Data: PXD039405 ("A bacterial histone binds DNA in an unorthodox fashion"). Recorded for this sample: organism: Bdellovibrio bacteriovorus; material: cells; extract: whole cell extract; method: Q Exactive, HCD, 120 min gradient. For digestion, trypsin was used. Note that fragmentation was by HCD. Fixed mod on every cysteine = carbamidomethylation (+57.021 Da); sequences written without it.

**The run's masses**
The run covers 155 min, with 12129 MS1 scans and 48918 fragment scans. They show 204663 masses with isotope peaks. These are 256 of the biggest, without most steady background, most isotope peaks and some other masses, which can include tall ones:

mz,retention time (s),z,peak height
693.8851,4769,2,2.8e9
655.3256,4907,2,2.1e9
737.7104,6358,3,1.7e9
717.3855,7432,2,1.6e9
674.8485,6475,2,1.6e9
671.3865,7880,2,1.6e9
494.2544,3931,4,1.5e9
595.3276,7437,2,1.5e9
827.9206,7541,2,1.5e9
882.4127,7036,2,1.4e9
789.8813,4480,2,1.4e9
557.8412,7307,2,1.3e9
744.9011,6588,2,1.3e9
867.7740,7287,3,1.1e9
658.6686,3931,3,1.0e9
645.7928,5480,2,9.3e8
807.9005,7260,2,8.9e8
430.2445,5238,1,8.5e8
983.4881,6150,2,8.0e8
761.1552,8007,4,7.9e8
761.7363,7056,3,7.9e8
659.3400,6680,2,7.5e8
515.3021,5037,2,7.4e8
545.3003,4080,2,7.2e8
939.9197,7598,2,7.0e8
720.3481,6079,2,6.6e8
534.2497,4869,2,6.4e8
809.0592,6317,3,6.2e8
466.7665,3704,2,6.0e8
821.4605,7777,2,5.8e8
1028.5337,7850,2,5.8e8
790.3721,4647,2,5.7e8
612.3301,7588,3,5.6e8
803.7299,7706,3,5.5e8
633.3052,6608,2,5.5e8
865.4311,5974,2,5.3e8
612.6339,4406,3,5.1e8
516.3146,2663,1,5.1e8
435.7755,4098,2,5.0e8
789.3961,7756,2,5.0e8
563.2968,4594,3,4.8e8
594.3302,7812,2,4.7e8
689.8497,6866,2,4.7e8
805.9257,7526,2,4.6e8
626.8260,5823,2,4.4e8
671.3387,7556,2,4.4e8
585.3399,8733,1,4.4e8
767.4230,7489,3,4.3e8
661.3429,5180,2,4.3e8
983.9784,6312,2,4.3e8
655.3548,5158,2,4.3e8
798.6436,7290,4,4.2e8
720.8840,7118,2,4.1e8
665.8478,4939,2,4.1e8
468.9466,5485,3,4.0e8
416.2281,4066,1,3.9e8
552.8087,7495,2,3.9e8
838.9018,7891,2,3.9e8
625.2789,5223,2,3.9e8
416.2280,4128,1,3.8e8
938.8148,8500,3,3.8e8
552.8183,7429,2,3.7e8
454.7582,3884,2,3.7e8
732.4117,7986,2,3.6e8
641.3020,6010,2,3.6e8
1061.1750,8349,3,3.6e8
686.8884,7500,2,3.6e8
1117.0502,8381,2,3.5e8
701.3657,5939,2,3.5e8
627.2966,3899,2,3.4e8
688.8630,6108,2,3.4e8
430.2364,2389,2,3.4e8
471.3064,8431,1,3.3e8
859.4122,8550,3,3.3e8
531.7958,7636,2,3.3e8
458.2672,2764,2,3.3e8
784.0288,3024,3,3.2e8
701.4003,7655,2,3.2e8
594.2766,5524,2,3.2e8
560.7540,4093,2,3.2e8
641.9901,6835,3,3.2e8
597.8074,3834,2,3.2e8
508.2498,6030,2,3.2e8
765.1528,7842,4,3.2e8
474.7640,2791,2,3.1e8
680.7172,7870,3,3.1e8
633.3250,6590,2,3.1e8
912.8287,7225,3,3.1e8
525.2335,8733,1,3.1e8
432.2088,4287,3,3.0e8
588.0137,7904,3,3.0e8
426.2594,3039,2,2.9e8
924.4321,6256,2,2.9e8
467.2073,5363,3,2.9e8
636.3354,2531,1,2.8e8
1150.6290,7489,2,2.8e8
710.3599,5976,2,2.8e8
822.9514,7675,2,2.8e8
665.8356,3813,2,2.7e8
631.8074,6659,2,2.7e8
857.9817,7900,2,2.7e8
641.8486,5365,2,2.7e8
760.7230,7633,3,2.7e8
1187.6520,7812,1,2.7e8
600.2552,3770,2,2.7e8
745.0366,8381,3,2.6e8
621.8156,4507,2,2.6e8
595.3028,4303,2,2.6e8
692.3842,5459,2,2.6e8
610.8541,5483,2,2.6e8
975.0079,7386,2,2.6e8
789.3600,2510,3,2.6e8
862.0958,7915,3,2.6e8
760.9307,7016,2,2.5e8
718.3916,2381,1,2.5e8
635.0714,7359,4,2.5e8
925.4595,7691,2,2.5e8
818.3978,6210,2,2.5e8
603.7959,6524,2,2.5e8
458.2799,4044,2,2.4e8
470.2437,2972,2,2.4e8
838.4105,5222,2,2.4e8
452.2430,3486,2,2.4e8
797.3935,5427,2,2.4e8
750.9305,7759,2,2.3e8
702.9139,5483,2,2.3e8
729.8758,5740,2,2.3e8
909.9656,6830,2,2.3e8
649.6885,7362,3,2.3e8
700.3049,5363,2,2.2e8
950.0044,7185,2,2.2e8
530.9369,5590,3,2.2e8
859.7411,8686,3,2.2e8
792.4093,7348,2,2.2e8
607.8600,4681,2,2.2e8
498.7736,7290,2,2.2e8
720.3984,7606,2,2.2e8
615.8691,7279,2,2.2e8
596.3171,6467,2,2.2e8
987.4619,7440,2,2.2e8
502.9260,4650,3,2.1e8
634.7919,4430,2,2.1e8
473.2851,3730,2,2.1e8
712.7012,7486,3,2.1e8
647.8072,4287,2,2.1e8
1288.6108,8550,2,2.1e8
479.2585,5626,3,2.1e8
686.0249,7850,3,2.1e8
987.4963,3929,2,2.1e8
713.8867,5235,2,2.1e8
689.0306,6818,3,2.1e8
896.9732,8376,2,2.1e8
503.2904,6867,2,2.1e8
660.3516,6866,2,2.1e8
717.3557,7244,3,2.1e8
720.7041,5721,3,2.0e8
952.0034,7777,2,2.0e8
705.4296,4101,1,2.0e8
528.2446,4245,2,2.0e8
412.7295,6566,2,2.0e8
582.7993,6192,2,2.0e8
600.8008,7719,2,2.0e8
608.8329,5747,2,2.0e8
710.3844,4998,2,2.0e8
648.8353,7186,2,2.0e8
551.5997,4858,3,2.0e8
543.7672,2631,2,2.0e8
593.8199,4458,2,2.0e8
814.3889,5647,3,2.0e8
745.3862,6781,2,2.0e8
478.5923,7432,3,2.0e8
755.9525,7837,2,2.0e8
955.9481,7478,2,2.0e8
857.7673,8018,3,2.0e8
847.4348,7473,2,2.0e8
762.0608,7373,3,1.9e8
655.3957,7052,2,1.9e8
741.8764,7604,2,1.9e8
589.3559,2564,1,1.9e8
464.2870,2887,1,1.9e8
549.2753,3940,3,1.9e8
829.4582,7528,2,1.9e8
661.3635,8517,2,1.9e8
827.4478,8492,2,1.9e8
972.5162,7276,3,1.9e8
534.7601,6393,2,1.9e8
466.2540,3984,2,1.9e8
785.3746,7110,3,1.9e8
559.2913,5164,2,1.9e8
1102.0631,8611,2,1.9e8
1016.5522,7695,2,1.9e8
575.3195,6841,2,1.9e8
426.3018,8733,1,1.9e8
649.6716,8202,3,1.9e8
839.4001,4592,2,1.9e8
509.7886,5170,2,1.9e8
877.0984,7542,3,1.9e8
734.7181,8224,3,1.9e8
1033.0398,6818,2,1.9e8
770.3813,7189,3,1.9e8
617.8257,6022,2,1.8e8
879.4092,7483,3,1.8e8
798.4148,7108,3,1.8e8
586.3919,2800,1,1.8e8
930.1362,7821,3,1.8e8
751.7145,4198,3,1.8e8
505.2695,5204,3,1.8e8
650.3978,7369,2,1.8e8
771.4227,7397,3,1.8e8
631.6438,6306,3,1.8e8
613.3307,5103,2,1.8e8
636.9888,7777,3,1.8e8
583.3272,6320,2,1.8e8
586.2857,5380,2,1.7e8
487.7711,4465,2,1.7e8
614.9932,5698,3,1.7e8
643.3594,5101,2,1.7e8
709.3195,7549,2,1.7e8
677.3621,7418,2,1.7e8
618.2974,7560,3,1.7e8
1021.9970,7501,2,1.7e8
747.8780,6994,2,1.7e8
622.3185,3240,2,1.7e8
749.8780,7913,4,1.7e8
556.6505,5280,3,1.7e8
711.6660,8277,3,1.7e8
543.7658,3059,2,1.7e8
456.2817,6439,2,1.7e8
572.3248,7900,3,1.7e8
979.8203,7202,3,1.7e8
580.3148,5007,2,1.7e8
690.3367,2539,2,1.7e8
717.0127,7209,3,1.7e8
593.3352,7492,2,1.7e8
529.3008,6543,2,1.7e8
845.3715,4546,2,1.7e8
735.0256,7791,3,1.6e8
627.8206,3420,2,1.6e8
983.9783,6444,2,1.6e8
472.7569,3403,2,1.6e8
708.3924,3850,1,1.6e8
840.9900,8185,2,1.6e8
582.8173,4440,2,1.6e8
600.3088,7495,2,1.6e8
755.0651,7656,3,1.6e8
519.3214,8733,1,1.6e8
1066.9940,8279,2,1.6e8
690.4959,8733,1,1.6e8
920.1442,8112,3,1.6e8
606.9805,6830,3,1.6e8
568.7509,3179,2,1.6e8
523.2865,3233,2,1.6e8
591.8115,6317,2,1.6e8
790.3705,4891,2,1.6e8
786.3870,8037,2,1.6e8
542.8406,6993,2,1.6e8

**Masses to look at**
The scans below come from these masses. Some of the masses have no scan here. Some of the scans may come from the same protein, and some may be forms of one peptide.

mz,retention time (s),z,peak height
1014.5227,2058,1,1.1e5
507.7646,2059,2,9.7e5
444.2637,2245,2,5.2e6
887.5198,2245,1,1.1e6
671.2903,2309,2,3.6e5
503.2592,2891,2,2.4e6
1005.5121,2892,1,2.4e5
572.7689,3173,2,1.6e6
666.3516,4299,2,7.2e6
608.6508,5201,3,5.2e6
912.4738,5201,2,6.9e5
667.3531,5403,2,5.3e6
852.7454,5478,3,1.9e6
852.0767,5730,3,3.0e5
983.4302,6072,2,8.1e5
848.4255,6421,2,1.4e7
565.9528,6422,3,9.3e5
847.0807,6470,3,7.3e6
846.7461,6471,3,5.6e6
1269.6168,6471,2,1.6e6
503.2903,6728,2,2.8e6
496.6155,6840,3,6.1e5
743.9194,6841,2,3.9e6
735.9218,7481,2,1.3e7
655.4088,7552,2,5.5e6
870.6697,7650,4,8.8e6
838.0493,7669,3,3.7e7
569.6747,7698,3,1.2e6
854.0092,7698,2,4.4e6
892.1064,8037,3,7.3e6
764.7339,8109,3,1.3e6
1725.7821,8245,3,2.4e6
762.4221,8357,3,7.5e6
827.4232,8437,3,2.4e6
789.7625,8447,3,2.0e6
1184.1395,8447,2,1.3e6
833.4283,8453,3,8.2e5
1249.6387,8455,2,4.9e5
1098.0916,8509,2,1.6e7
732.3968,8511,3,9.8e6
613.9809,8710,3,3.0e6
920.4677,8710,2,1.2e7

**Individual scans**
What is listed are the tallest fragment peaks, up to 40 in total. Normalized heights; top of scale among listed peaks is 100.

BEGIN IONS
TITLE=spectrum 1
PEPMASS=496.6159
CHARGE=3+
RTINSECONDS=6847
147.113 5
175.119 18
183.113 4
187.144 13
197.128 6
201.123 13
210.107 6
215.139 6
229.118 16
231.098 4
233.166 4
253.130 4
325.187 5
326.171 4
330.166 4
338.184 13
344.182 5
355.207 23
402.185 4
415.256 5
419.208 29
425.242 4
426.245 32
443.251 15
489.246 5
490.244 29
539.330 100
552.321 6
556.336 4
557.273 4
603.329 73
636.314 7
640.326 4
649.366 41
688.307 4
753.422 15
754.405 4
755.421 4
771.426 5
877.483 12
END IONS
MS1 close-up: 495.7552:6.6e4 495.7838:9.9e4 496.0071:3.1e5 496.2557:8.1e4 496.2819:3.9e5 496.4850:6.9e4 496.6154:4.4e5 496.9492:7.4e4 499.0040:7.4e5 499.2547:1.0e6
Peak labels:
| m/z | ion |
|---|---|
| 175.119 | y1 |
| 419.208 | y3 |
| 210.107 | y3^2 |
| 490.244 | y4 |
| 603.329 | y5 |
| 215.139 | b2 |
| 344.182 | b3 |
| 443.251 | b4 |
| 556.336 | b5 |
| 771.426 | b7 |
| 355.207 | y3-64 |
| 402.185 | y3-17 |
| 426.245 | y4-64 |
| 539.330 | y5-64 |
| 197.128 | b2-18 |
| 326.171 | b3-18 |
| 425.242 | b4-18 |
| 753.422 | b7-18 |
| 754.405 | b7-17 |
| 187.144 | a2 |
| 415.256 | a4 |
| 201.123 | internal-EV-28 |
| 229.118 | internal-EV |
| 231.098 | internal-TE |
| 330.166 | internal-TEV |
Peptide call: LTEVLNTIIAPM(+15.99)R with an M+1 precursor, very high, 98%

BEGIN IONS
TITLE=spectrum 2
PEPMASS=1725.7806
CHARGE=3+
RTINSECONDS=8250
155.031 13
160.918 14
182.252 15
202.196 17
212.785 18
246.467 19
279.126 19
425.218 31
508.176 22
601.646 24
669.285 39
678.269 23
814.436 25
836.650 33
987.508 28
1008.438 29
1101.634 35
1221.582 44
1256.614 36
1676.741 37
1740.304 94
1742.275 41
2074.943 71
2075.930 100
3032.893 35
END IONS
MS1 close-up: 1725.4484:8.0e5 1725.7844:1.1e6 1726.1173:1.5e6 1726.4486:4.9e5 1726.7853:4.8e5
Peak labels: -
Peptide call: unassigned

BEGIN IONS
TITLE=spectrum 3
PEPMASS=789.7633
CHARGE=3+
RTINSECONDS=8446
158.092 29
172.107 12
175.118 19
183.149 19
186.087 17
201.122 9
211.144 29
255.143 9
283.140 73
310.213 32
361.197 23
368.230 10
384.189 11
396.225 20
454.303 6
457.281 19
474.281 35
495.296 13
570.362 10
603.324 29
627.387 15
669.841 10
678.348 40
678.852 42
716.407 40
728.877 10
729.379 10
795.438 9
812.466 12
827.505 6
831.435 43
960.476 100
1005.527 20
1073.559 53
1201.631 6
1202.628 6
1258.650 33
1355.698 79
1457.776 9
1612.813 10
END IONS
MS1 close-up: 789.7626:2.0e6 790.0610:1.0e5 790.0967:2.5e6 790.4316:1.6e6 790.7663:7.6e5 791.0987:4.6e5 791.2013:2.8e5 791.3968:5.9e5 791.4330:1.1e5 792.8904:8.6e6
Peak labels:
| m/z | ion |
|---|---|
| 175.118 | y1 |
| 361.197 | y2 |
| 474.281 | y3 |
| 603.324 | y4 |
| 716.407 | y5 |
| 831.435 | y6 |
| 960.476 | y7 |
| 1073.559 | y8 |
| 1201.631 | y9 |
| 1258.650 | y10 |
| 1355.698 | y11 |
| 678.348 | y11^2 |
| 728.877 | y12^2 |
| 186.087 | b2 |
| 283.140 | b3 |
| 396.225 | b4 |
| 495.296 | b5 |
| 812.466 | b8 |
| 669.841 | y11-17^2 |
| 795.438 | b8-17 |
| 158.092 | a2 |
| 255.143 | a3 |
| 368.230 | a4 |
| 183.149 | internal-PI-28 |
| 201.122 | internal-VT |
| 211.144 | internal-PI |
| 310.213 | internal-PIV |
| 384.189 | internal-TPGQ |
| 457.281 | internal-PIVF |
| 570.362 | internal-PIVFL |
| 627.387 | internal-PIVFLG |
| 678.852 | y11^2+i |
| 729.379 | y12^2+i |
| 1202.628 | y9+i |
Peptide call: NAPIVFLGVTPGQIEDLELWR, very high, 99%

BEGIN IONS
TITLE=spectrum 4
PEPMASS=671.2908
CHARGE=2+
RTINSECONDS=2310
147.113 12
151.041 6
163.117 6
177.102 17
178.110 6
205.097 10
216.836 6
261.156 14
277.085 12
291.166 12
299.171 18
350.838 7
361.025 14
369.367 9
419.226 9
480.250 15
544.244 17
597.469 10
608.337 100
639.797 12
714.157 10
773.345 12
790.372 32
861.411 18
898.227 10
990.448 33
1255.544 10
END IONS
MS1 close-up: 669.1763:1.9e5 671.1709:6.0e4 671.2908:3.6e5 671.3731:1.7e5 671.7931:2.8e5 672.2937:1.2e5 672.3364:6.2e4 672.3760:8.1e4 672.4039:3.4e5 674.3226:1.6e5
Peak labels:
| m/z | ion |
|---|---|
| 147.113 | y1 |
| 291.166 | y3 |
| 419.226 | y4 |
| 790.372 | y7 |
| 861.411 | y8 |
| 990.448 | y9 |
| 205.097 | b2 |
| 773.345 | y7-17 |
| 177.102 | a2 |
Peptide call: GFM(+15.99)EANQEQGSK, very high, 99%

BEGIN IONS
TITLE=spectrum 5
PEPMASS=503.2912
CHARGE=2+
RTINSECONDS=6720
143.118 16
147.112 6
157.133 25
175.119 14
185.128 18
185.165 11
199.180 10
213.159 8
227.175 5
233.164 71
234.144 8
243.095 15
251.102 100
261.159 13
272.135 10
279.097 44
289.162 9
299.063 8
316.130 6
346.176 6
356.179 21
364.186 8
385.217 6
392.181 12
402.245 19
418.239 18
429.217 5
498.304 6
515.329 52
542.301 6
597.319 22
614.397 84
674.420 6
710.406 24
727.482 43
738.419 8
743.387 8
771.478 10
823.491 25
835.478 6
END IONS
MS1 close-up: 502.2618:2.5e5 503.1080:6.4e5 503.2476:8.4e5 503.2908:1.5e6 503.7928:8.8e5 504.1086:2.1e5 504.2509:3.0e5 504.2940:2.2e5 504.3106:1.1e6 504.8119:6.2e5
Peak labels:
| m/z | ion |
|---|---|
| 175.119 | y1 |
| 289.162 | y2 |
| 402.245 | y3 |
| 515.329 | y4 |
| 614.397 | y5 |
| 727.482 | y6 |
| 279.097 | b2 |
| 392.181 | b3 |
| 272.135 | y2-17 |
| 385.217 | y3-17 |
| 498.304 | y4-17 |
| 251.102 | a2 |
| 364.186 | a3 |
| 185.165 | internal-IV-28 |
| 199.180 | internal-LL-28 |
| 213.159 | internal-IV |
| 227.175 | internal-LL |
Peptide call: DYIVLLNR, very high, 99%

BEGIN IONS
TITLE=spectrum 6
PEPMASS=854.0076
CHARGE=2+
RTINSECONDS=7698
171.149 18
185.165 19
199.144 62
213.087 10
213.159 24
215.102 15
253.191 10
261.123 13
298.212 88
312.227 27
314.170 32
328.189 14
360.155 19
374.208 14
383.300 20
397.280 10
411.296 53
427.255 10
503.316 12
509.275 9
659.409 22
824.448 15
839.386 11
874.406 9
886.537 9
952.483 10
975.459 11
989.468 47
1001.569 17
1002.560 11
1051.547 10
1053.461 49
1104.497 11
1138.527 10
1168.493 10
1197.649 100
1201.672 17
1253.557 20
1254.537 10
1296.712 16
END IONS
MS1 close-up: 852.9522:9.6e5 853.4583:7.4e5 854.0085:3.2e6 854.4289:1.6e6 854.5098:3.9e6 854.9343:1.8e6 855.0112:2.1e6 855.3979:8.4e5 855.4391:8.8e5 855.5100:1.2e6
Peak labels:
| m/z | ion |
|---|---|
| 824.448 | y7 |
| 1197.649 | y10 |
| 1296.712 | y11 |
| 199.144 | b2 |
| 298.212 | b3 |
| 411.296 | b4 |
| 171.149 | a2 |
| 383.300 | a4 |
| 312.227 | internal-VVI |
| 374.208 | internal-PYI |
Peptide call: VVVIVPYIYSSQLVK, high, 90%
Probable co-eluting peptide: DPFM(+15.99)SIDQVGVGSLVK [z=2] - b2 213.087, b3 360.155, y5 503.316, y7 659.409, y9 886.537, y12 1201.672

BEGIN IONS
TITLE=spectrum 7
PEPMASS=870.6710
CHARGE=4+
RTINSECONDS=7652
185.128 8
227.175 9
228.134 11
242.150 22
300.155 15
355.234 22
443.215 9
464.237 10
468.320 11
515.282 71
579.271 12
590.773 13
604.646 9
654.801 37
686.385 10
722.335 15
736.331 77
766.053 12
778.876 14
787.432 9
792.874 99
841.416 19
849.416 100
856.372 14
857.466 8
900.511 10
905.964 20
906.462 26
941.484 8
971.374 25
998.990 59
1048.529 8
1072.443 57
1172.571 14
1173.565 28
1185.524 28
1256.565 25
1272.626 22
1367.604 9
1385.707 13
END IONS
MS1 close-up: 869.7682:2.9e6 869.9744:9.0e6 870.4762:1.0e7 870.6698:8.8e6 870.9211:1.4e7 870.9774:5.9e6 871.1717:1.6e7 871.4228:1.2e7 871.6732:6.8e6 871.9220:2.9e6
Peak labels:
| m/z | ion |
|---|---|
| 464.237 | y4 |
| 579.271 | y5 |
| 856.372 | y7 |
| 1072.443 | y9 |
| 1185.524 | y10 |
| 1256.565 | y11 |
| 841.416 | b7 |
| 590.773 | b10^2 |
| 654.801 | b11^2 |
| 736.331 | b12^2 |
| 792.874 | b13^2 |
| 849.416 | b14^2 |
| 905.964 | b15^2 |
| 941.484 | b16^2 |
| 998.990 | b17^2 |
| 1048.529 | b18^2 |
| 1367.604 | y12-17 |
| 185.128 | internal-IA |
| 227.175 | internal-II |
| 228.134 | internal-VQ |
| 300.155 | internal-IAD |
| 906.462 | b15^2+i |
Peptide call: NRVDLQDSHDQYIIIADVQALTDNYDDTTK, very high, 99%
Probable co-eluting peptide: GALLLVSDNPMIPDGVK [z=2] - b3 242.150, b4 355.234, b5 468.320, y5 515.282, y11 1172.571

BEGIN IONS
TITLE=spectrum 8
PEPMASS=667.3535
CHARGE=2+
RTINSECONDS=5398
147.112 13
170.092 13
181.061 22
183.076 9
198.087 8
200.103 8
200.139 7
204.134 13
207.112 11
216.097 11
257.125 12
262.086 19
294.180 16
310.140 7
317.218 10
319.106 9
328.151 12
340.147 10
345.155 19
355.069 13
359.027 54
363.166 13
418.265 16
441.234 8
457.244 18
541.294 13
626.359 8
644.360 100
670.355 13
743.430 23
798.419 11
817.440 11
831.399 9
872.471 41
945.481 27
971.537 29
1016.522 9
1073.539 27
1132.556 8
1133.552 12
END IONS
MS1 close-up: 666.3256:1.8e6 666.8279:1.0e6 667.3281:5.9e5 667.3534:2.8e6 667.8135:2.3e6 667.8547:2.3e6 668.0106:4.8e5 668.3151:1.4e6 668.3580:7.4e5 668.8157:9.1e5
Peak labels:
| m/z | ion |
|---|---|
| 147.112 | y1 |
| 204.134 | y2 |
| 317.218 | y3 |
| 418.265 | y4 |
| 644.360 | y6 |
| 743.430 | y7 |
| 872.471 | y8 |
| 971.537 | y9 |
| 363.166 | b3 |
| 541.294 | y10-18^2 |
| 345.155 | b3-18 |
| 207.112 | a2 |
| 198.087 | internal-SQ-18 |
| 216.097 | internal-SQ |
| 310.140 | internal-PET-18 |
| 328.151 | internal-PET |
| 441.234 | internal-PETL |
Peptide call: FSQVEVPETLGK, very high, 99%

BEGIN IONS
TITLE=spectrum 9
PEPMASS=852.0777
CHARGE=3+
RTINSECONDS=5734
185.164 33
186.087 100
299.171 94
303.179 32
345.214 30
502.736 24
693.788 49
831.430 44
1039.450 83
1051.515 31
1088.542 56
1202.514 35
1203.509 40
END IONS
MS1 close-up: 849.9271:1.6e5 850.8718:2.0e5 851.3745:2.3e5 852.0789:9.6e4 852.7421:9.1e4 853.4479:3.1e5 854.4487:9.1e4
Peak labels:
| m/z | ion |
|---|---|
| 303.179 | y2 |
| 831.430 | y7 |
| 186.087 | b2 |
| 299.171 | b3 |
Peptide call: ANLVPAGEDQNPM(+15.99)IEQTNEIAQR, low, 60%

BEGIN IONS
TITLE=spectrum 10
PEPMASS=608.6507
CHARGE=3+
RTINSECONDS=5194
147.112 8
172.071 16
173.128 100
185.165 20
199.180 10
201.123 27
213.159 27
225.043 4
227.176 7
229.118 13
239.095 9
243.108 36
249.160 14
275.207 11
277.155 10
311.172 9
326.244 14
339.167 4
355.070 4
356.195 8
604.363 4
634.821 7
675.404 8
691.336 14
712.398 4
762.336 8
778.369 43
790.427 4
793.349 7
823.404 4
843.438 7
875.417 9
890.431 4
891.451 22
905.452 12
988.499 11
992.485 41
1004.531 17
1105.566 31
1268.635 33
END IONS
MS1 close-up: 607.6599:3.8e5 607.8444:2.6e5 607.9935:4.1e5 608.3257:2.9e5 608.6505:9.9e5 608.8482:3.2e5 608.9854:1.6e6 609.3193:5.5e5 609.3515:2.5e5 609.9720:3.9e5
Peak labels:
| m/z | ion |
|---|---|
| 147.112 | y1 |
| 275.207 | y2 |
| 604.363 | y5 |
| 675.404 | y6 |
| 790.427 | y7 |
| 905.452 | y8 |
| 992.485 | y9 |
| 1105.566 | y10 |
| 1268.635 | y11 |
| 634.821 | y11^2 |
| 201.123 | b2 |
| 173.128 | a2 |
| 172.071 | internal-GN |
| 243.108 | internal-GNA |
| 249.160 | internal-IY-28 |
| 277.155 | internal-IY |
| 356.195 | internal-LGNA |
Peptide call: SLGNAIYLSDDADTIKK, very high, 99%

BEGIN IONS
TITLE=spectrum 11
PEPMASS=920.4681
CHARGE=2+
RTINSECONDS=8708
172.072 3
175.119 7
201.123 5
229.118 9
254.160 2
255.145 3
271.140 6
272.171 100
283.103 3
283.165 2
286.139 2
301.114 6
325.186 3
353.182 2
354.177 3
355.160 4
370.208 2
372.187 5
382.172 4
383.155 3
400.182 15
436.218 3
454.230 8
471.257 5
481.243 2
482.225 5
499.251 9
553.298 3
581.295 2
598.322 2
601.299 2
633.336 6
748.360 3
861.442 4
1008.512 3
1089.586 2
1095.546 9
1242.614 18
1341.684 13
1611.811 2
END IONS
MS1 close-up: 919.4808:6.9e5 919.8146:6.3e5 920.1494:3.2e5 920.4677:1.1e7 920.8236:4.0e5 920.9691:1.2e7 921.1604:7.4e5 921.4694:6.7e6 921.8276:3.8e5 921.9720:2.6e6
Peak labels:
| m/z | ion |
|---|---|
| 175.119 | y1 |
| 272.171 | y2 |
| 633.336 | y5 |
| 748.360 | y6 |
| 861.442 | y7 |
| 1008.512 | y8 |
| 1095.546 | y9 |
| 1242.614 | y10 |
| 1341.684 | y11 |
| 1611.811 | y14 |
| 229.118 | b2 |
| 286.139 | b3 |
| 400.182 | b4 |
| 499.251 | b5 |
| 598.322 | b6 |
| 254.160 | y2-18 |
| 255.145 | y2-17 |
| 382.172 | b4-18 |
| 383.155 | b4-17 |
| 481.243 | b5-18 |
| 482.225 | b5-17 |
| 581.295 | b6-17 |
| 201.123 | a2 |
| 372.187 | a4 |
| 471.257 | a5 |
| 172.072 | internal-GN |
| 271.140 | internal-GNV |
| 283.103 | internal-EGN-18 |
| 301.114 | internal-EGN |
| 370.208 | internal-GNVV |
Peptide call: VEGNVVFSFLDVFDPR, very high, 99%

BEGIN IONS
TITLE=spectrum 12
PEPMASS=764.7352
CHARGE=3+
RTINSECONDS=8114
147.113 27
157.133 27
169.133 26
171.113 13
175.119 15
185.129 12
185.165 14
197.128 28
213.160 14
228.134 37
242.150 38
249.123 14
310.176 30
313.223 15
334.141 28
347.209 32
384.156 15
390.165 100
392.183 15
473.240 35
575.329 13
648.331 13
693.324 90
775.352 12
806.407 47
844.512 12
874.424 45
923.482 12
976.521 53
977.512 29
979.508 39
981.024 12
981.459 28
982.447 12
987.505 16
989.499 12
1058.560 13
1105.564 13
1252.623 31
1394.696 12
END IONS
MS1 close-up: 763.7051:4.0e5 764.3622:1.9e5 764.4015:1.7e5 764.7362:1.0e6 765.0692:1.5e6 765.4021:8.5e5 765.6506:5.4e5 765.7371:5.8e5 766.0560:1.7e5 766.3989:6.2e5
Peak labels:
| m/z | ion |
|---|---|
| 147.113 | y1 |
| 310.176 | y2 |
| 473.240 | y3 |
| 693.324 | y5 |
| 806.407 | y6 |
| 976.521 | y8 |
| 1105.564 | y9 |
| 1252.623 | y10 |
| 185.129 | b2 |
| 242.150 | b3 |
| 157.133 | a2 |
| 334.141 | internal-FEG |
| 384.156 | internal-GYY |
Peptide call: AIGVVQGQTSVFEGLLGYYYK, very high, 99%

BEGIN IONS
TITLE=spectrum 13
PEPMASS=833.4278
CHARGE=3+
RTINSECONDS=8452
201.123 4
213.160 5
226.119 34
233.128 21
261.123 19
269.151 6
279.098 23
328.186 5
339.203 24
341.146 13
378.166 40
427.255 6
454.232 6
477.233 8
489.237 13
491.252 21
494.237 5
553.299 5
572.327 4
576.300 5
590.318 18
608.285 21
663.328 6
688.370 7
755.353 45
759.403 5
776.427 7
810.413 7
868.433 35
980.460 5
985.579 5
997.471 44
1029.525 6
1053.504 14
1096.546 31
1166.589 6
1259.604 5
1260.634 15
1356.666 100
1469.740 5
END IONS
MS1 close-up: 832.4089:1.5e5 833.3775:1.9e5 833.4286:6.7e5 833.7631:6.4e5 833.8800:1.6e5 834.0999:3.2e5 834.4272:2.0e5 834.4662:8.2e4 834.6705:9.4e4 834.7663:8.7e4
Peak labels:
| m/z | ion |
|---|---|
| 494.237 | y4 |
| 608.285 | y5 |
| 755.353 | y6 |
| 868.433 | y7 |
| 997.471 | y8 |
| 1096.546 | y9 |
| 1259.604 | y10 |
| 1356.666 | y11 |
| 1469.740 | y12 |
| 279.098 | b2 |
| 378.166 | b3 |
| 491.252 | b4 |
| 590.318 | b5 |
| 1029.525 | b9 |
| 980.460 | y8-17 |
| 213.160 | internal-VI |
| 226.119 | internal-PQ |
| 233.128 | internal-PY-28 |
| 261.123 | internal-PY |
| 328.186 | internal-DVI |
| 339.203 | internal-PQL |
| 341.146 | internal-DPQ |
| 427.255 | internal-DVIV |
| 454.232 | internal-DPQL |
| 489.237 | internal-PYVE |
Peptide call: YDVIVVDPQLPYVELFNSTMR, very high, 99%

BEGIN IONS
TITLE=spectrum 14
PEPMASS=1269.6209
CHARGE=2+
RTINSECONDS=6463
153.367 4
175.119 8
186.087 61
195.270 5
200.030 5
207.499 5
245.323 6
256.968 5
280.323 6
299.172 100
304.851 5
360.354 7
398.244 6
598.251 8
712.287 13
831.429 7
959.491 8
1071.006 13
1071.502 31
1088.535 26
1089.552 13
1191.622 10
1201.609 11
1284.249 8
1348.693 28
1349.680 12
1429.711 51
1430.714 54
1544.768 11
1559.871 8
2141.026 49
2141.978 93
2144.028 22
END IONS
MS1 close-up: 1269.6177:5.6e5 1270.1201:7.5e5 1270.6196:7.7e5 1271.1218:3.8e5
Peak labels:
| m/z | ion |
|---|---|
| 175.119 | y1 |
| 831.429 | y7 |
| 959.491 | y8 |
| 1088.535 | y9 |
| 1201.609 | y10 |
| 1429.711 | y12 |
| 2141.026 | y19 |
| 1071.006 | y19^2 |
| 186.087 | b2 |
| 299.172 | b3 |
| 398.244 | b4 |
| 1071.502 | y9-17 |
| 598.251 | internal-PAGEDQ |
| 1430.714 | y12+i |
Peptide call: ANLVPAGEDQNPMIEQTNEIAQR, high, 90%

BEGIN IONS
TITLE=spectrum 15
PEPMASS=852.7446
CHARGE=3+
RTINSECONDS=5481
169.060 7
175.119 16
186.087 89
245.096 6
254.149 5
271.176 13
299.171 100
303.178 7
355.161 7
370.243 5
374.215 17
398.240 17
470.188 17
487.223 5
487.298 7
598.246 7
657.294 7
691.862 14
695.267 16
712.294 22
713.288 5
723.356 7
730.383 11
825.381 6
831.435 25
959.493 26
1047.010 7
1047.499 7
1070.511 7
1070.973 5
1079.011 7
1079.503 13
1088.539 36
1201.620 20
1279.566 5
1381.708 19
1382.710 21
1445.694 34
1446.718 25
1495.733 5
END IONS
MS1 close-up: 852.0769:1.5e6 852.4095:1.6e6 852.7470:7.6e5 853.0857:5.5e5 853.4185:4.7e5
Peak labels:
| m/z | ion |
|---|---|
| 175.119 | y1 |
| 303.178 | y2 |
| 374.215 | y3 |
| 487.298 | y4 |
| 730.383 | y6 |
| 831.435 | y7 |
| 959.493 | y8 |
| 1088.539 | y9 |
| 1201.620 | y10 |
| 1445.694 | y12 |
| 723.356 | y12^2 |
| 1079.011 | y19^2 |
| 186.087 | b2 |
| 299.171 | b3 |
| 398.240 | b4 |
| 1070.511 | y9-18 |
| 1381.708 | y12-64 |
| 169.060 | b2-17 |
| 271.176 | a3 |
| 370.243 | a4 |
| 245.096 | internal-PM(+15.99) |
| 355.161 | internal-PAGE |
| 470.188 | internal-PAGED |
| 487.223 | internal-PM(+15.99)IE |
| 598.246 | internal-PAGEDQ |
| 1079.503 | y19^2+i |
| 1382.710 | y12-64+i |
Peptide call: ANLVPAGEDQNPM(+15.99)IEQTNEIAQR with an M+2 precursor, moderate, 75%; ANLVPAGEDQN(+0.98)PM(+15.99)IEQTNEIAQR with an M+1 precursor, very low, 20%
The extra dalton could be deamidation or an isotope peak.

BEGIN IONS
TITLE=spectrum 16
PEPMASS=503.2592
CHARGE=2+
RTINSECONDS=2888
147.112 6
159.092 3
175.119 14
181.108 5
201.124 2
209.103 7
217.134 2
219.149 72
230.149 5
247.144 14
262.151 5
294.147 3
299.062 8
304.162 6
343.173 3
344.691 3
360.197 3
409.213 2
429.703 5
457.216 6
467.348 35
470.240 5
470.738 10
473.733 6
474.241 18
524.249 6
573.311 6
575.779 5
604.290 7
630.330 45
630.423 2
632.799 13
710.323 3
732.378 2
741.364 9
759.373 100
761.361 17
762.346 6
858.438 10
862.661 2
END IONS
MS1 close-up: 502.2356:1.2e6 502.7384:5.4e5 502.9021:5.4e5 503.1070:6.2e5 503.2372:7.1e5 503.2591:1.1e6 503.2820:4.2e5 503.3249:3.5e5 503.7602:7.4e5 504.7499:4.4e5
Peak labels:
| m/z | ion |
|---|---|
| 175.119 | y1 |
| 360.197 | y3 |
| 474.241 | y4 |
| 573.311 | y5 |
| 630.330 | y6 |
| 759.373 | y7 |
| 858.438 | y8 |
| 247.144 | b2 |
| 343.173 | y3-17 |
| 457.216 | y4-17 |
| 741.364 | y7-18 |
| 219.149 | a2 |
Peptide call: FVEGVNNAR, very high, 99%

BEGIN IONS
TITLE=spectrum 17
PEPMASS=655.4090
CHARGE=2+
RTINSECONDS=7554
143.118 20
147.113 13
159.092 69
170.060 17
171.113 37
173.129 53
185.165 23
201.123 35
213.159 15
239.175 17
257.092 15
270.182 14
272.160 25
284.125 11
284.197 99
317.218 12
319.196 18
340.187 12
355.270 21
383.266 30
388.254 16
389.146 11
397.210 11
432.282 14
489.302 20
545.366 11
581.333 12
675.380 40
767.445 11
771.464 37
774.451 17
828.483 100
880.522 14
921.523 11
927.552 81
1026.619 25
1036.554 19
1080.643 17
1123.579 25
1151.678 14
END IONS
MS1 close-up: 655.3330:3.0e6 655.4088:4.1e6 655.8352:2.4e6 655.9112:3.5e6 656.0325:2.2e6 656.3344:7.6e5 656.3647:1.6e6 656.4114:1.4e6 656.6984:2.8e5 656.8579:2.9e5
Peak labels:
| m/z | ion |
|---|---|
| 147.113 | y1 |
| 319.196 | y3 |
| 432.282 | y4 |
| 545.366 | y5 |
| 771.464 | y7 |
| 828.483 | y8 |
| 927.552 | y9 |
| 1026.619 | y10 |
| 171.113 | b2 |
| 284.197 | b3 |
| 383.266 | b4 |
| 143.118 | a2 |
| 355.270 | a4 |
| 185.165 | internal-LV-28 |
| 213.159 | internal-LV |
| 284.125 | internal-GPE |
| 340.187 | internal-PEL |
| 397.210 | internal-GPEL |
Peptide call: GLLVVGPELLATK, very high, 99%
Probable co-eluting peptide: SIALQGNMATVIHQLIEK [z=3] - b2 201.123, b3 272.160, y6 767.445, y7 880.522, y9 1080.643, y10 1151.678

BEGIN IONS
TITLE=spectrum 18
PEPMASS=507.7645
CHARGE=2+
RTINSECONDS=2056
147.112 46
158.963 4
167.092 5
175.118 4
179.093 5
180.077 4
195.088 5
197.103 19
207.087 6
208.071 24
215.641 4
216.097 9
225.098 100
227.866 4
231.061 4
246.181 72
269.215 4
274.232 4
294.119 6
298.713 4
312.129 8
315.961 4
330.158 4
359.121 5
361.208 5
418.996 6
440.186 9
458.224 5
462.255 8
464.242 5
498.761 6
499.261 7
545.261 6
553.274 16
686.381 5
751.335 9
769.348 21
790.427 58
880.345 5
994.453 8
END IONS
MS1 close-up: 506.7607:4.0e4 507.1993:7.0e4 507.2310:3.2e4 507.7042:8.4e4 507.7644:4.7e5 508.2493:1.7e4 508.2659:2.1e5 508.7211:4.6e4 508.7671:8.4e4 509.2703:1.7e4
Peak labels:
| m/z | ion |
|---|---|
| 147.112 | y1 |
| 246.181 | y2 |
| 361.208 | y3 |
| 462.255 | y4 |
| 790.427 | y7 |
| 464.242 | y8^2 |
| 225.098 | b2 |
| 312.129 | b3 |
| 440.186 | b4 |
| 553.274 | b5 |
| 769.348 | b7 |
| 207.087 | b2-18 |
| 294.119 | b3-18 |
| 751.335 | b7-18 |
| 197.103 | a2 |
| 498.761 | prec-18^2 |
| 216.097 | internal-SQ |
| 458.224 | internal-QITD |
| 499.261 | prec-18^2+i |
Peptide call: SHSQITDVK, very high, 99%

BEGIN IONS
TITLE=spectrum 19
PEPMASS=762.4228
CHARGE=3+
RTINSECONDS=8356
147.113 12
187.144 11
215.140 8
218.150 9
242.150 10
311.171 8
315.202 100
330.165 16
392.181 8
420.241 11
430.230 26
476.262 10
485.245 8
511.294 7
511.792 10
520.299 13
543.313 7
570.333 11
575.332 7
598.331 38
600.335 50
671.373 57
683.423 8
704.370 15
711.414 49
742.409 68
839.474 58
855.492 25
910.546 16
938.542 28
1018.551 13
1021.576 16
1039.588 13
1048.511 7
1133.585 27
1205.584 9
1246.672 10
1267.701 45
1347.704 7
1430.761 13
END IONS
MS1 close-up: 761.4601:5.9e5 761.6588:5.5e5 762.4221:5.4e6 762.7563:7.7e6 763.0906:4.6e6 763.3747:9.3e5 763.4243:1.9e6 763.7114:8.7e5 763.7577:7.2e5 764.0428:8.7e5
Peak labels:
| m/z | ion |
|---|---|
| 147.113 | y1 |
| 218.150 | y2 |
| 315.202 | y3 |
| 430.230 | y4 |
| 543.313 | y5 |
| 600.335 | y6 |
| 671.373 | y7 |
| 742.409 | y8 |
| 855.492 | y9 |
| 1018.551 | y10 |
| 1133.585 | y11 |
| 1246.672 | y12 |
| 1347.704 | y13 |
| 485.245 | b4 |
| 598.331 | b5 |
| 711.414 | b6 |
| 839.474 | b7 |
| 420.241 | b7^2 |
| 938.542 | b8 |
| 1039.588 | b9 |
| 520.299 | b9^2 |
| 1267.701 | b11 |
| 1430.761 | b12 |
| 1021.576 | b9-18 |
| 511.294 | b9-18^2 |
| 570.333 | a5 |
| 683.423 | a6 |
| 910.546 | a8 |
| 187.144 | internal-TL-28 |
| 215.140 | internal-TL |
| 242.150 | internal-LQ |
| 330.165 | internal-TLD |
| 392.181 | internal-LDY |
Peptide call: VRDNILQVTLDYLAAGIDPAK, very high, 99%

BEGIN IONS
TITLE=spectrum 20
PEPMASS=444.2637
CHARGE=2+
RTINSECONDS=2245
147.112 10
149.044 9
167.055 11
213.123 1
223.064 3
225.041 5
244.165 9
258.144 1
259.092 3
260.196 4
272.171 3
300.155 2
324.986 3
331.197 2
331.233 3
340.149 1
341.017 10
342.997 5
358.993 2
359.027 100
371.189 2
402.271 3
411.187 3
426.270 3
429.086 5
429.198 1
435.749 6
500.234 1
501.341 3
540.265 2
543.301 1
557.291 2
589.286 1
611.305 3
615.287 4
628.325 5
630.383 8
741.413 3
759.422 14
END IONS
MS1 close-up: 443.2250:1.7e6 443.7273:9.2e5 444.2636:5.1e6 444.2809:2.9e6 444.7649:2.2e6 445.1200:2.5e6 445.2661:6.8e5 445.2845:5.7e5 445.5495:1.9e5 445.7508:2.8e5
Peak labels:
| m/z | ion |
|---|---|
| 147.112 | y1 |
| 260.196 | y2 |
| 331.233 | y3 |
| 402.271 | y4 |
| 501.341 | y5 |
| 630.383 | y6 |
| 759.422 | y7 |
| 258.144 | b2 |
| 557.291 | b5 |
| 628.325 | b6 |
| 741.413 | b7 |
| 540.265 | b5-17 |
| 611.305 | b6-17 |
| 435.749 | prec-17^2 |
| 300.155 | internal-EVA |
| 371.189 | internal-EVAA |
| 429.198 | internal-EEVA |
Peptide call: KEEVAALK, very high, 99%

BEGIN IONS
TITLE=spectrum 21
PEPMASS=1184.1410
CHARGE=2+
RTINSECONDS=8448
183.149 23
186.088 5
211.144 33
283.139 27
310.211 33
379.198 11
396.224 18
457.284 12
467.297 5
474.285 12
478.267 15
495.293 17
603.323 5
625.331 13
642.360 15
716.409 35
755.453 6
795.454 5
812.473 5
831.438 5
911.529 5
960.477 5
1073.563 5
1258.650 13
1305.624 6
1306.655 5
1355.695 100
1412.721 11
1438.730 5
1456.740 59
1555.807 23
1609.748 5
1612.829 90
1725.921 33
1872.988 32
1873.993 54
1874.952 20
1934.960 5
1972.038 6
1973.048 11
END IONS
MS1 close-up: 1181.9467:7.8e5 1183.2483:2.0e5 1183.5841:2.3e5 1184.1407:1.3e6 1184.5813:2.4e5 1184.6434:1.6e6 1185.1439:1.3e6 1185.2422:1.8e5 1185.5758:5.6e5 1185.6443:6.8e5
Same neutral mass as scan 3, in a different charge state and at about the same time. Recurring here: that scan's y3, y4, y5, y6, y7, y8, y10 and y11.
Peak labels:
| m/z | ion |
|---|---|
| 474.285 | y3 |
| 603.323 | y4 |
| 716.409 | y5 |
| 831.438 | y6 |
| 960.477 | y7 |
| 1073.563 | y8 |
| 1258.650 | y10 |
| 1355.695 | y11 |
| 1456.740 | y12 |
| 1555.807 | y13 |
| 1612.829 | y14 |
| 1725.921 | y15 |
| 1872.988 | y16 |
| 1972.038 | y17 |
| 186.088 | b2 |
| 283.139 | b3 |
| 396.224 | b4 |
| 495.293 | b5 |
| 642.360 | b6 |
| 755.453 | b7 |
| 812.473 | b8 |
| 911.529 | b9 |
| 1438.730 | y12-18 |
| 379.198 | b4-17 |
| 478.267 | b5-17 |
| 625.331 | b6-17 |
| 467.297 | a5 |
| 183.149 | internal-PI-28 |
| 211.144 | internal-PI |
| 310.211 | internal-PIV |
| 457.284 | internal-PIVF |
| 1873.993 | y16+i |
| 1973.048 | y17+i |
Peptide call: NAPIVFLGVTPGQIEDLELWR, very high, 99%

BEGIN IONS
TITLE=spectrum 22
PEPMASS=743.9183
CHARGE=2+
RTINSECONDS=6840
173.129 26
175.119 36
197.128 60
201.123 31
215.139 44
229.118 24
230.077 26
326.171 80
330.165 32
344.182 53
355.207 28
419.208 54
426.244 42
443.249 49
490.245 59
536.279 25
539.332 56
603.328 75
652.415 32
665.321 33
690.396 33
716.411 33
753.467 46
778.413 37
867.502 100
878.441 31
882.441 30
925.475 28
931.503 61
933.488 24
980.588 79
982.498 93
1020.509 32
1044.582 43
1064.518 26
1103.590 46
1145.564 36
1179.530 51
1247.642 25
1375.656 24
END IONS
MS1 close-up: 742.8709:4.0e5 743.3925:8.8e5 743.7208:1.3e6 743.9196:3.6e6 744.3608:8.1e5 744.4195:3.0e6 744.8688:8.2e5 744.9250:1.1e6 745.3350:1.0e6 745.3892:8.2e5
Peak labels:
| m/z | ion |
|---|---|
| 175.119 | y1 |
| 419.208 | y3 |
| 490.245 | y4 |
| 603.328 | y5 |
| 716.411 | y6 |
| 931.503 | y8 |
| 1044.582 | y9 |
| 215.139 | b2 |
| 344.182 | b3 |
| 443.249 | b4 |
| 355.207 | y3-64 |
| 426.244 | y4-64 |
| 539.332 | y5-64 |
| 652.415 | y6-64 |
| 753.467 | y7-64 |
| 867.502 | y8-64 |
| 980.588 | y9-64 |
| 197.128 | b2-18 |
| 326.171 | b3-18 |
| 330.165 | internal-TEV |
Peptide call: LTEVLNTIIAPM(+15.99)R, very high, 99%
Probable co-eluting peptide: IDHVVFGNVVQSGADAAYLPR [z=3] - b2 229.118, y6 690.396, b8 882.441, y10 1020.509, y12 1247.642

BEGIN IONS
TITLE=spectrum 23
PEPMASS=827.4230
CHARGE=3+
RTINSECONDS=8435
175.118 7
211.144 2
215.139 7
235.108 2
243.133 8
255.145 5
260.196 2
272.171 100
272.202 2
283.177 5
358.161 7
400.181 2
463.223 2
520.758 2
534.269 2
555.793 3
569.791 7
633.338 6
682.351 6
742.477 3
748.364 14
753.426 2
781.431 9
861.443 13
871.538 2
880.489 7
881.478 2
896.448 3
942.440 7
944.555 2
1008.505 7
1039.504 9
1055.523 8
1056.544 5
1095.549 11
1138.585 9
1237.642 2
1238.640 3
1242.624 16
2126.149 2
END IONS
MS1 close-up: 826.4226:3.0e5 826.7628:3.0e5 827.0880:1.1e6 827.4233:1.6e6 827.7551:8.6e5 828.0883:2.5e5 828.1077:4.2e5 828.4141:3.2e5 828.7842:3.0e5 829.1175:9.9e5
Peak labels:
| m/z | ion |
|---|---|
| 175.118 | y1 |
| 272.171 | y2 |
| 534.269 | y4 |
| 633.338 | y5 |
| 748.364 | y6 |
| 861.443 | y7 |
| 1008.505 | y8 |
| 1095.549 | y9 |
| 1242.624 | y10 |
| 243.133 | b2 |
| 358.161 | b3 |
| 1039.504 | b10 |
| 1138.585 | b11 |
| 569.791 | b11^2 |
| 1237.642 | b12 |
| 255.145 | y2-17 |
| 215.139 | a2 |
| 235.108 | internal-FS |
| 283.177 | internal-PGK |
| 400.181 | internal-VEGN |
| 463.223 | internal-SFLD |
| 1238.640 | b12+i |
Peptide call: IEDPGKVEGNVVFSFLDVFDPR with an M+1 precursor, very high, 99%

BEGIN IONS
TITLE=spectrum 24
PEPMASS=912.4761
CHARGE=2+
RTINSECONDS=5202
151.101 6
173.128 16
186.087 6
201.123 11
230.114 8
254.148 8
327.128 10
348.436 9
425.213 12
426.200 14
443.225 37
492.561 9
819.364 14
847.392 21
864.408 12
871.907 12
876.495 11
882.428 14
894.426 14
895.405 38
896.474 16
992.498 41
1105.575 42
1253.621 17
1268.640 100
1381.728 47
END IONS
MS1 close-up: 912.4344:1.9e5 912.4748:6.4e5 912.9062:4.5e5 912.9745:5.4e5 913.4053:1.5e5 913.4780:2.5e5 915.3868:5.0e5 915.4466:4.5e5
The same neutral mass as scan 10, at another charge and at about the same time. Recurring here: scan 10's b2, y9, y10 and y11.
Peak labels:
| m/z | ion |
|---|---|
| 992.498 | y9 |
| 1105.575 | y10 |
| 1268.640 | y11 |
| 1381.728 | y12 |
| 201.123 | b2 |
| 443.225 | b5 |
| 425.213 | b5-18 |
| 426.200 | b5-17 |
| 173.128 | a2 |
| 186.087 | internal-NA |
Peptide call: SLGNAIYLSDDADTIKK, high, 90%

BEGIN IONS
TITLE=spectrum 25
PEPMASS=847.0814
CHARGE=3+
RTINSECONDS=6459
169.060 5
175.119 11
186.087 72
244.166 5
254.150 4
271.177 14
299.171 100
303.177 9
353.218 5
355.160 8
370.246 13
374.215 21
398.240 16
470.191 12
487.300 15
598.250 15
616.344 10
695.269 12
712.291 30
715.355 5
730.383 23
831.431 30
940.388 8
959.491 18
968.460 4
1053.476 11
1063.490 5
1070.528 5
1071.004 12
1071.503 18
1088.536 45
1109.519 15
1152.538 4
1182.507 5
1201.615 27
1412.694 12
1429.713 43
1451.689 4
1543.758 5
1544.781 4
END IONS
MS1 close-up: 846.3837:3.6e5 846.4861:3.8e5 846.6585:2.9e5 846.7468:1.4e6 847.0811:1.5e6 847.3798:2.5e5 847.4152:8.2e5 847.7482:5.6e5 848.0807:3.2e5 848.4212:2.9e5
Peak labels:
| m/z | ion |
|---|---|
| 175.119 | y1 |
| 303.177 | y2 |
| 374.215 | y3 |
| 487.300 | y4 |
| 616.344 | y5 |
| 730.383 | y6 |
| 831.431 | y7 |
| 959.491 | y8 |
| 1088.536 | y9 |
| 1201.615 | y10 |
| 1429.713 | y12 |
| 715.355 | y12^2 |
| 1543.758 | y13 |
| 1071.004 | y19^2 |
| 186.087 | b2 |
| 299.171 | b3 |
| 398.240 | b4 |
| 1109.519 | b11 |
| 1070.528 | y9-18 |
| 1071.503 | y9-17 |
| 1412.694 | y12-17 |
| 169.060 | b2-17 |
| 271.177 | a3 |
| 370.246 | a4 |
| 355.160 | internal-PAGE |
| 470.191 | internal-PAGED |
| 598.250 | internal-PAGEDQ |
Peptide call: ANLVPAGEDQNPMIEQTNEIAQR with an M+1 precursor, very high, 99%

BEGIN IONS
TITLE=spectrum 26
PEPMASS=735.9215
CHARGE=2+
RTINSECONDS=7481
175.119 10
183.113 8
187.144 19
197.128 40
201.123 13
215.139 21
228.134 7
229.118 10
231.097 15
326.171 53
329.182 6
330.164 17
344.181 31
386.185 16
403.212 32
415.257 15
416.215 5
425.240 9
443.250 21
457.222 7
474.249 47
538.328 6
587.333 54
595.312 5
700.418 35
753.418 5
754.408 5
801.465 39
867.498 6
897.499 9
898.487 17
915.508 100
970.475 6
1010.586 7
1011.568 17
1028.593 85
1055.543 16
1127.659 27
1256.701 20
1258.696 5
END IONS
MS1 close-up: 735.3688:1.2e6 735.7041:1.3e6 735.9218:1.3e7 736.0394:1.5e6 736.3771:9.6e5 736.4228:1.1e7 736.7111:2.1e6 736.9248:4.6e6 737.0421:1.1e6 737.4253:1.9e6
Relative to scan 22, the neutral mass is about 15.99 Da lighter. Shared peaks include that scan's b2, b3, b4 and y1. Moved by the same mass: scan 22's y3 to 403.212, y4 to 474.249, y5 to 587.333, y6 to 700.418, y8 to 915.508.
Peak labels:
| m/z | ion |
|---|---|
| 175.119 | y1 |
| 403.212 | y3 |
| 474.249 | y4 |
| 587.333 | y5 |
| 700.418 | y6 |
| 801.465 | y7 |
| 915.508 | y8 |
| 1028.593 | y9 |
| 1127.659 | y10 |
| 1256.701 | y11 |
| 215.139 | b2 |
| 344.181 | b3 |
| 443.250 | b4 |
| 386.185 | y3-17 |
| 457.222 | y4-17 |
| 897.499 | y8-18 |
| 898.487 | y8-17 |
| 1010.586 | y9-18 |
| 1011.568 | y9-17 |
| 197.128 | b2-18 |
| 326.171 | b3-18 |
| 425.240 | b4-18 |
| 538.328 | b5-18 |
| 753.418 | b7-18 |
| 187.144 | a2 |
| 415.257 | a4 |
| 201.123 | internal-EV-28 |
| 228.134 | internal-LN |
| 229.118 | internal-EV |
| 231.097 | internal-TE |
| 329.182 | internal-LNT |
| 330.164 | internal-TEV |
Peptide call: LTEVLNTIIAPMR, very high, 99%

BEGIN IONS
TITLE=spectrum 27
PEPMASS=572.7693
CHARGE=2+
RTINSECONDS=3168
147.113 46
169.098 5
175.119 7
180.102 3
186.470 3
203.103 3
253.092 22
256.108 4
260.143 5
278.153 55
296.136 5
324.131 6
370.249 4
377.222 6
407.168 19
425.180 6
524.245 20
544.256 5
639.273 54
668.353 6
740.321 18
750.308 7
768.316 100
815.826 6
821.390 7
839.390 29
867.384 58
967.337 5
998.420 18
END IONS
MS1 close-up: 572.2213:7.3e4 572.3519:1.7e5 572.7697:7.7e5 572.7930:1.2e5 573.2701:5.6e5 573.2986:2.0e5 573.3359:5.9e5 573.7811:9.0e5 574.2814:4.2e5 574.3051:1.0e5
Peak labels: -
Peptide call: unidentified

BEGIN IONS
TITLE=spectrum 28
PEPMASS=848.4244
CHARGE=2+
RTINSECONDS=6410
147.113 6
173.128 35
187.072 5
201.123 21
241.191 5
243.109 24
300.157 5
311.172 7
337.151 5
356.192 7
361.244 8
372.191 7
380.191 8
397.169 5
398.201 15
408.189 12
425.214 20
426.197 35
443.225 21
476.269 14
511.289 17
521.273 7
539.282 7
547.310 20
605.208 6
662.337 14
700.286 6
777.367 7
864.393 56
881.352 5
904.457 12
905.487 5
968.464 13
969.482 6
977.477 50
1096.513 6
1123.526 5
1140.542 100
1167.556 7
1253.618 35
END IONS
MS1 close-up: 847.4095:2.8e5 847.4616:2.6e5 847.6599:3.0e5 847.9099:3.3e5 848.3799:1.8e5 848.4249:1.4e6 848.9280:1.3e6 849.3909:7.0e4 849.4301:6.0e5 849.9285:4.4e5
Compared with scan 10, the neutral mass is about 128.10 Da lighter. The peaks in common include scan 10's b2 and y1. Shifted by that mass: scan 10's y5 to 476.269 (y4 here), y6 to 547.310 (y5 here), y7 to 662.337 (y6 here), y8 to 777.367 (y7 here), y9 to 864.393 (y8 here).
Peak labels:
| m/z | ion |
|---|---|
| 147.113 | y1 |
| 361.244 | y3 |
| 476.269 | y4 |
| 547.310 | y5 |
| 662.337 | y6 |
| 777.367 | y7 |
| 864.393 | y8 |
| 977.477 | y9 |
| 1140.542 | y10 |
| 1253.618 | y11 |
| 201.123 | b2 |
| 372.191 | b4 |
| 443.225 | b5 |
| 1123.526 | y10-17 |
| 425.214 | b5-18 |
| 426.197 | b5-17 |
| 539.282 | b6-17 |
| 173.128 | a2 |
| 187.072 | internal-DA |
| 243.109 | internal-GNA |
| 356.192 | internal-LGNA |
Peptide call: SLGNAIYLSDDADTIK, very high, 99%

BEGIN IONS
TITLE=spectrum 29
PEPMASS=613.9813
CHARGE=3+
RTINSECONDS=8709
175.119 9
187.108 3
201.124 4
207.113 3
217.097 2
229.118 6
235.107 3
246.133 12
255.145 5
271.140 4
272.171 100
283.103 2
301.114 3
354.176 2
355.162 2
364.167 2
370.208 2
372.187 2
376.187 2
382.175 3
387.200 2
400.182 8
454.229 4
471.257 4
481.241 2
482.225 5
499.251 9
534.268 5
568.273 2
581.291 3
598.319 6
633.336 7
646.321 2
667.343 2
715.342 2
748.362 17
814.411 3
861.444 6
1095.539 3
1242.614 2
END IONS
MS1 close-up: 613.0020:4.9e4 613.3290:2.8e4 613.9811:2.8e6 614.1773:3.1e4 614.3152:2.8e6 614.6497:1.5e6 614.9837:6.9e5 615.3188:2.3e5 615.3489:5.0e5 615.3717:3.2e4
Same neutral mass as scan 11, at another charge and at about the same time. Recurring here: scan 11's b6, y1, y2, y5, y6, y7, y9 and y10.
Peak labels:
| m/z | ion |
|---|---|
| 175.119 | y1 |
| 272.171 | y2 |
| 387.200 | y3 |
| 534.268 | y4 |
| 633.336 | y5 |
| 748.362 | y6 |
| 861.444 | y7 |
| 1095.539 | y9 |
| 1242.614 | y10 |
| 229.118 | b2 |
| 400.182 | b4 |
| 499.251 | b5 |
| 598.319 | b6 |
| 255.145 | y2-17 |
| 382.175 | b4-18 |
| 481.241 | b5-18 |
| 482.225 | b5-17 |
| 581.291 | b6-17 |
| 814.411 | b8-18 |
| 201.124 | a2 |
| 372.187 | a4 |
| 471.257 | a5 |
| 207.113 | internal-FS-28 |
| 217.097 | internal-FS-18 |
| 235.107 | internal-FS |
| 271.140 | internal-GNV |
| 283.103 | internal-EGN-18 |
| 301.114 | internal-EGN |
| 370.208 | internal-GNVV |
| 376.187 | internal-FLD |
Peptide call: VEGNVVFSFLDVFDPR, very high, 99%

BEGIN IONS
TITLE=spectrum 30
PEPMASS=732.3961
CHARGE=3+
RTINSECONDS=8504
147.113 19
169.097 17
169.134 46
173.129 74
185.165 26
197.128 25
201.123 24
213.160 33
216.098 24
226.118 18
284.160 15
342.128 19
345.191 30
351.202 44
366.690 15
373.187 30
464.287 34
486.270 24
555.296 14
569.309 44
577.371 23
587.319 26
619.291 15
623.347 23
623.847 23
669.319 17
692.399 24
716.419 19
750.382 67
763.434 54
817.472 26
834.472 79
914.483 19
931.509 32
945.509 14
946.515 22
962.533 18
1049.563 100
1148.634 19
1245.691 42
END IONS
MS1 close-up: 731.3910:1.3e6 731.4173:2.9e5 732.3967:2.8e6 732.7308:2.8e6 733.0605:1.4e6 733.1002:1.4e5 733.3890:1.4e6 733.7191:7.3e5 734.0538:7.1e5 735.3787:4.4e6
Peak labels:
| m/z | ion |
|---|---|
| 147.113 | y1 |
| 351.202 | y3 |
| 464.287 | y4 |
| 577.371 | y5 |
| 692.399 | y6 |
| 763.434 | y7 |
| 834.472 | y8 |
| 962.533 | y9 |
| 1049.563 | y10 |
| 1148.634 | y11 |
| 1245.691 | y12 |
| 623.347 | y12^2 |
| 201.123 | b2 |
| 945.509 | y9-17 |
| 555.296 | b6-18 |
| 173.129 | a2 |
| 169.097 | internal-PA |
| 169.134 | internal-PV-28 |
| 197.128 | internal-PV |
| 216.098 | internal-SQ |
| 226.118 | internal-PAG |
| 284.160 | internal-PVS |
| 373.187 | internal-PAGF |
| 486.270 | internal-PAGFL |
| 587.319 | internal-PAGFLT |
| 623.847 | y12^2+i |
Peptide call: SLPAGFLTYPVSQAADILGFK, very high, 99%

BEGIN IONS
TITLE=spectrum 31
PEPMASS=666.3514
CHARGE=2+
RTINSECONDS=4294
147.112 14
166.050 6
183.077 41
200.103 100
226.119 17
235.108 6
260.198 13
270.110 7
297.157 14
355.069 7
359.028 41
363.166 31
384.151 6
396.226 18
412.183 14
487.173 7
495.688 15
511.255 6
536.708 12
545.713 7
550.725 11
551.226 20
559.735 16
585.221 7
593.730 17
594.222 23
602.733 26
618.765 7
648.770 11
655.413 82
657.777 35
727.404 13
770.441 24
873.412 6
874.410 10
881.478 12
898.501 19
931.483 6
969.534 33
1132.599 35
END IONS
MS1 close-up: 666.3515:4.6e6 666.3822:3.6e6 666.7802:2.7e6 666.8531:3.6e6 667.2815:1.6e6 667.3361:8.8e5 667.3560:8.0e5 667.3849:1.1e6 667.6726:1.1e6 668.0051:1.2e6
Peak labels:
| m/z | ion |
|---|---|
| 147.112 | y1 |
| 260.198 | y2 |
| 655.413 | y6 |
| 770.441 | y7 |
| 898.501 | y8 |
| 969.534 | y9 |
| 1132.599 | y10 |
| 200.103 | b2 |
| 363.166 | b3 |
| 881.478 | y8-17 |
| 183.077 | b2-17 |
| 226.119 | internal-PQ |
| 235.108 | internal-YA |
| 297.157 | internal-PQA |
| 396.226 | internal-PQAV |
| 412.183 | internal-AQDP |
Peptide call: AQYAQDPQAVLK, very high, 99%

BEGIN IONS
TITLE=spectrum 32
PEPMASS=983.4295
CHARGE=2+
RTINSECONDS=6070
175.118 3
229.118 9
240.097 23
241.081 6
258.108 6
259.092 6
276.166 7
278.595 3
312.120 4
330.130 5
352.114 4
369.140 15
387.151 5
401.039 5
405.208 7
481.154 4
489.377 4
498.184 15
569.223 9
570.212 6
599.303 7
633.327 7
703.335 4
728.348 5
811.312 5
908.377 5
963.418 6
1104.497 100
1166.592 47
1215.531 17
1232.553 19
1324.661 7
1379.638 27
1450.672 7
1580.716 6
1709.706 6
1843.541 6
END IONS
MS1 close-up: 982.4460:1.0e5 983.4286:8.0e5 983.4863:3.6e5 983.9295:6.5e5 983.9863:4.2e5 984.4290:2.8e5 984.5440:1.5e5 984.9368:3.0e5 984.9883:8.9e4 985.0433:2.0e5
Peak labels:
| m/z | ion |
|---|---|
| 175.118 | y1 |
| 276.166 | y2 |
| 405.208 | y3 |
| 633.327 | y5 |
| 908.377 | y7 |
| 1104.497 | y9 |
| 1232.553 | y10 |
| 1379.638 | y11 |
| 1450.672 | y12 |
| 258.108 | b2 |
| 387.151 | b3 |
| 1215.531 | y10-17 |
| 240.097 | b2-18 |
| 241.081 | b2-17 |
| 369.140 | b3-18 |
| 498.184 | b4-18 |
| 569.223 | b5-18 |
| 570.212 | b5-17 |
| 229.118 | internal-DL |
| 259.092 | internal-EE |
| 312.120 | internal-EEA-18 |
| 330.130 | internal-EEA |
Peptide call: EQEEAFQPVCDLDETR, very high, 99%

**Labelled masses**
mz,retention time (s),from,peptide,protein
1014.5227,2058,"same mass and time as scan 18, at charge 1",SHSQITDVK,Uncharacterized protein (Q6MIT2)
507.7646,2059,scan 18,SHSQITDVK,Uncharacterized protein (Q6MIT2)
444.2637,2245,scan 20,KEEVAALK,trpS
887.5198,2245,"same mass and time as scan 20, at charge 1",KEEVAALK,trpS
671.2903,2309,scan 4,GFM(+15.99)EANQEQGSK,Uncharacterized protein (Q6MHI4)
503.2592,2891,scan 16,FVEGVNNAR,Uncharacterized protein (Q6MHI4)
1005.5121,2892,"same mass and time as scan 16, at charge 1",FVEGVNNAR,Uncharacterized protein (Q6MHI4)
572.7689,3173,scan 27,no label,-
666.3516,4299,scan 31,AQYAQDPQAVLK,trpS
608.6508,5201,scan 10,SLGNAIYLSDDADTIKK,trpS
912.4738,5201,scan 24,SLGNAIYLSDDADTIKK,trpS
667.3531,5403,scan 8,FSQVEVPETLGK,Uncharacterized protein (Q6MHI4)
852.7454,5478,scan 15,ANLVPAGEDQNPM(+15.99)IEQTNEIAQR with an M+2 precursor (uncertain),trpS
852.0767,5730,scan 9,ANLVPAGEDQNPM(+15.99)IEQTNEIAQR (uncertain),"trpS, if the peptide is right"
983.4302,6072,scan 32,EQEEAFQPVCDLDETR,Uncharacterized protein (Q6MHI4)
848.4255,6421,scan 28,SLGNAIYLSDDADTIK,trpS
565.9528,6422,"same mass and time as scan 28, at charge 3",SLGNAIYLSDDADTIK,trpS
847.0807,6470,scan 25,ANLVPAGEDQNPMIEQTNEIAQR with an M+1 precursor,trpS
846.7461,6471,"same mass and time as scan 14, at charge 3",ANLVPAGEDQNPMIEQTNEIAQR,trpS
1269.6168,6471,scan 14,ANLVPAGEDQNPMIEQTNEIAQR,trpS
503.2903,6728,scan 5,DYIVLLNR,Uncharacterized protein (Q6MHI4)
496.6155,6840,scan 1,LTEVLNTIIAPM(+15.99)R with an M+1 precursor,trpS
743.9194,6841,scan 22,LTEVLNTIIAPM(+15.99)R,trpS
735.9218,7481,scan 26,LTEVLNTIIAPMR,trpS
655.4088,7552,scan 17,GLLVVGPELLATK,Uncharacterized protein (Q6MIT2)
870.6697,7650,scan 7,NRVDLQDSHDQYIIIADVQALTDNYDDTTK,trpS
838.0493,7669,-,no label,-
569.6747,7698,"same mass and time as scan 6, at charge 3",VVVIVPYIYSSQLVK,Uncharacterized protein (Q6MHI4)
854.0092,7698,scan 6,VVVIVPYIYSSQLVK,Uncharacterized protein (Q6MHI4)
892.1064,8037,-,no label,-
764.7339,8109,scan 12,AIGVVQGQTSVFEGLLGYYYK,Uncharacterized protein (Q6MIT2)
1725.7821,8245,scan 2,no label,-
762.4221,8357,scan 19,VRDNILQVTLDYLAAGIDPAK,trpS
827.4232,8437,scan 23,IEDPGKVEGNVVFSFLDVFDPR with an M+1 precursor,trpS
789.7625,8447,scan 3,NAPIVFLGVTPGQIEDLELWR,Uncharacterized protein (Q6MHI4)
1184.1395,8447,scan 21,NAPIVFLGVTPGQIEDLELWR,Uncharacterized protein (Q6MHI4)
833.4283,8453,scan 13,YDVIVVDPQLPYVELFNSTMR,Uncharacterized protein (Q6MHI4)
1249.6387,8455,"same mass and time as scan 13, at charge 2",YDVIVVDPQLPYVELFNSTMR,Uncharacterized protein (Q6MHI4)
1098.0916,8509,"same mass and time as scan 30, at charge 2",SLPAGFLTYPVSQAADILGFK,trpS
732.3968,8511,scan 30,SLPAGFLTYPVSQAADILGFK,trpS
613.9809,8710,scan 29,VEGNVVFSFLDVFDPR,trpS
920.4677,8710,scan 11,VEGNVVFSFLDVFDPR,trpS

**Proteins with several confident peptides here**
- Scans 1, 7, 10, 11, 14, 15, 19, 20, 22, 23, 24, 25, 26, 28, 29, 30 and 31: 11 peptides of Tryptophan--tRNA ligase (trpS, Q6MQG1). These scans cover residues 26-76, 122-165, 200-216, 230-259, 276-288 and 292-303 of its 331 residues. Scan 9 may belong here too.
- Scans 3, 4, 5, 6, 8, 13, 16, 21 and 32: 8 peptides of Uncharacterized protein (Bd3558, Q6MHI4). These scans cover residues 35-46, 58-111, 121-129, 135-149, 177-192 and 232-239 of its 244 residues.
- Scans 12, 17 and 18: 3 peptides of Uncharacterized protein (Bd3066, Q6MIT2). These scans cover residues 56-76, 85-93 and 295-307 of its 328 residues.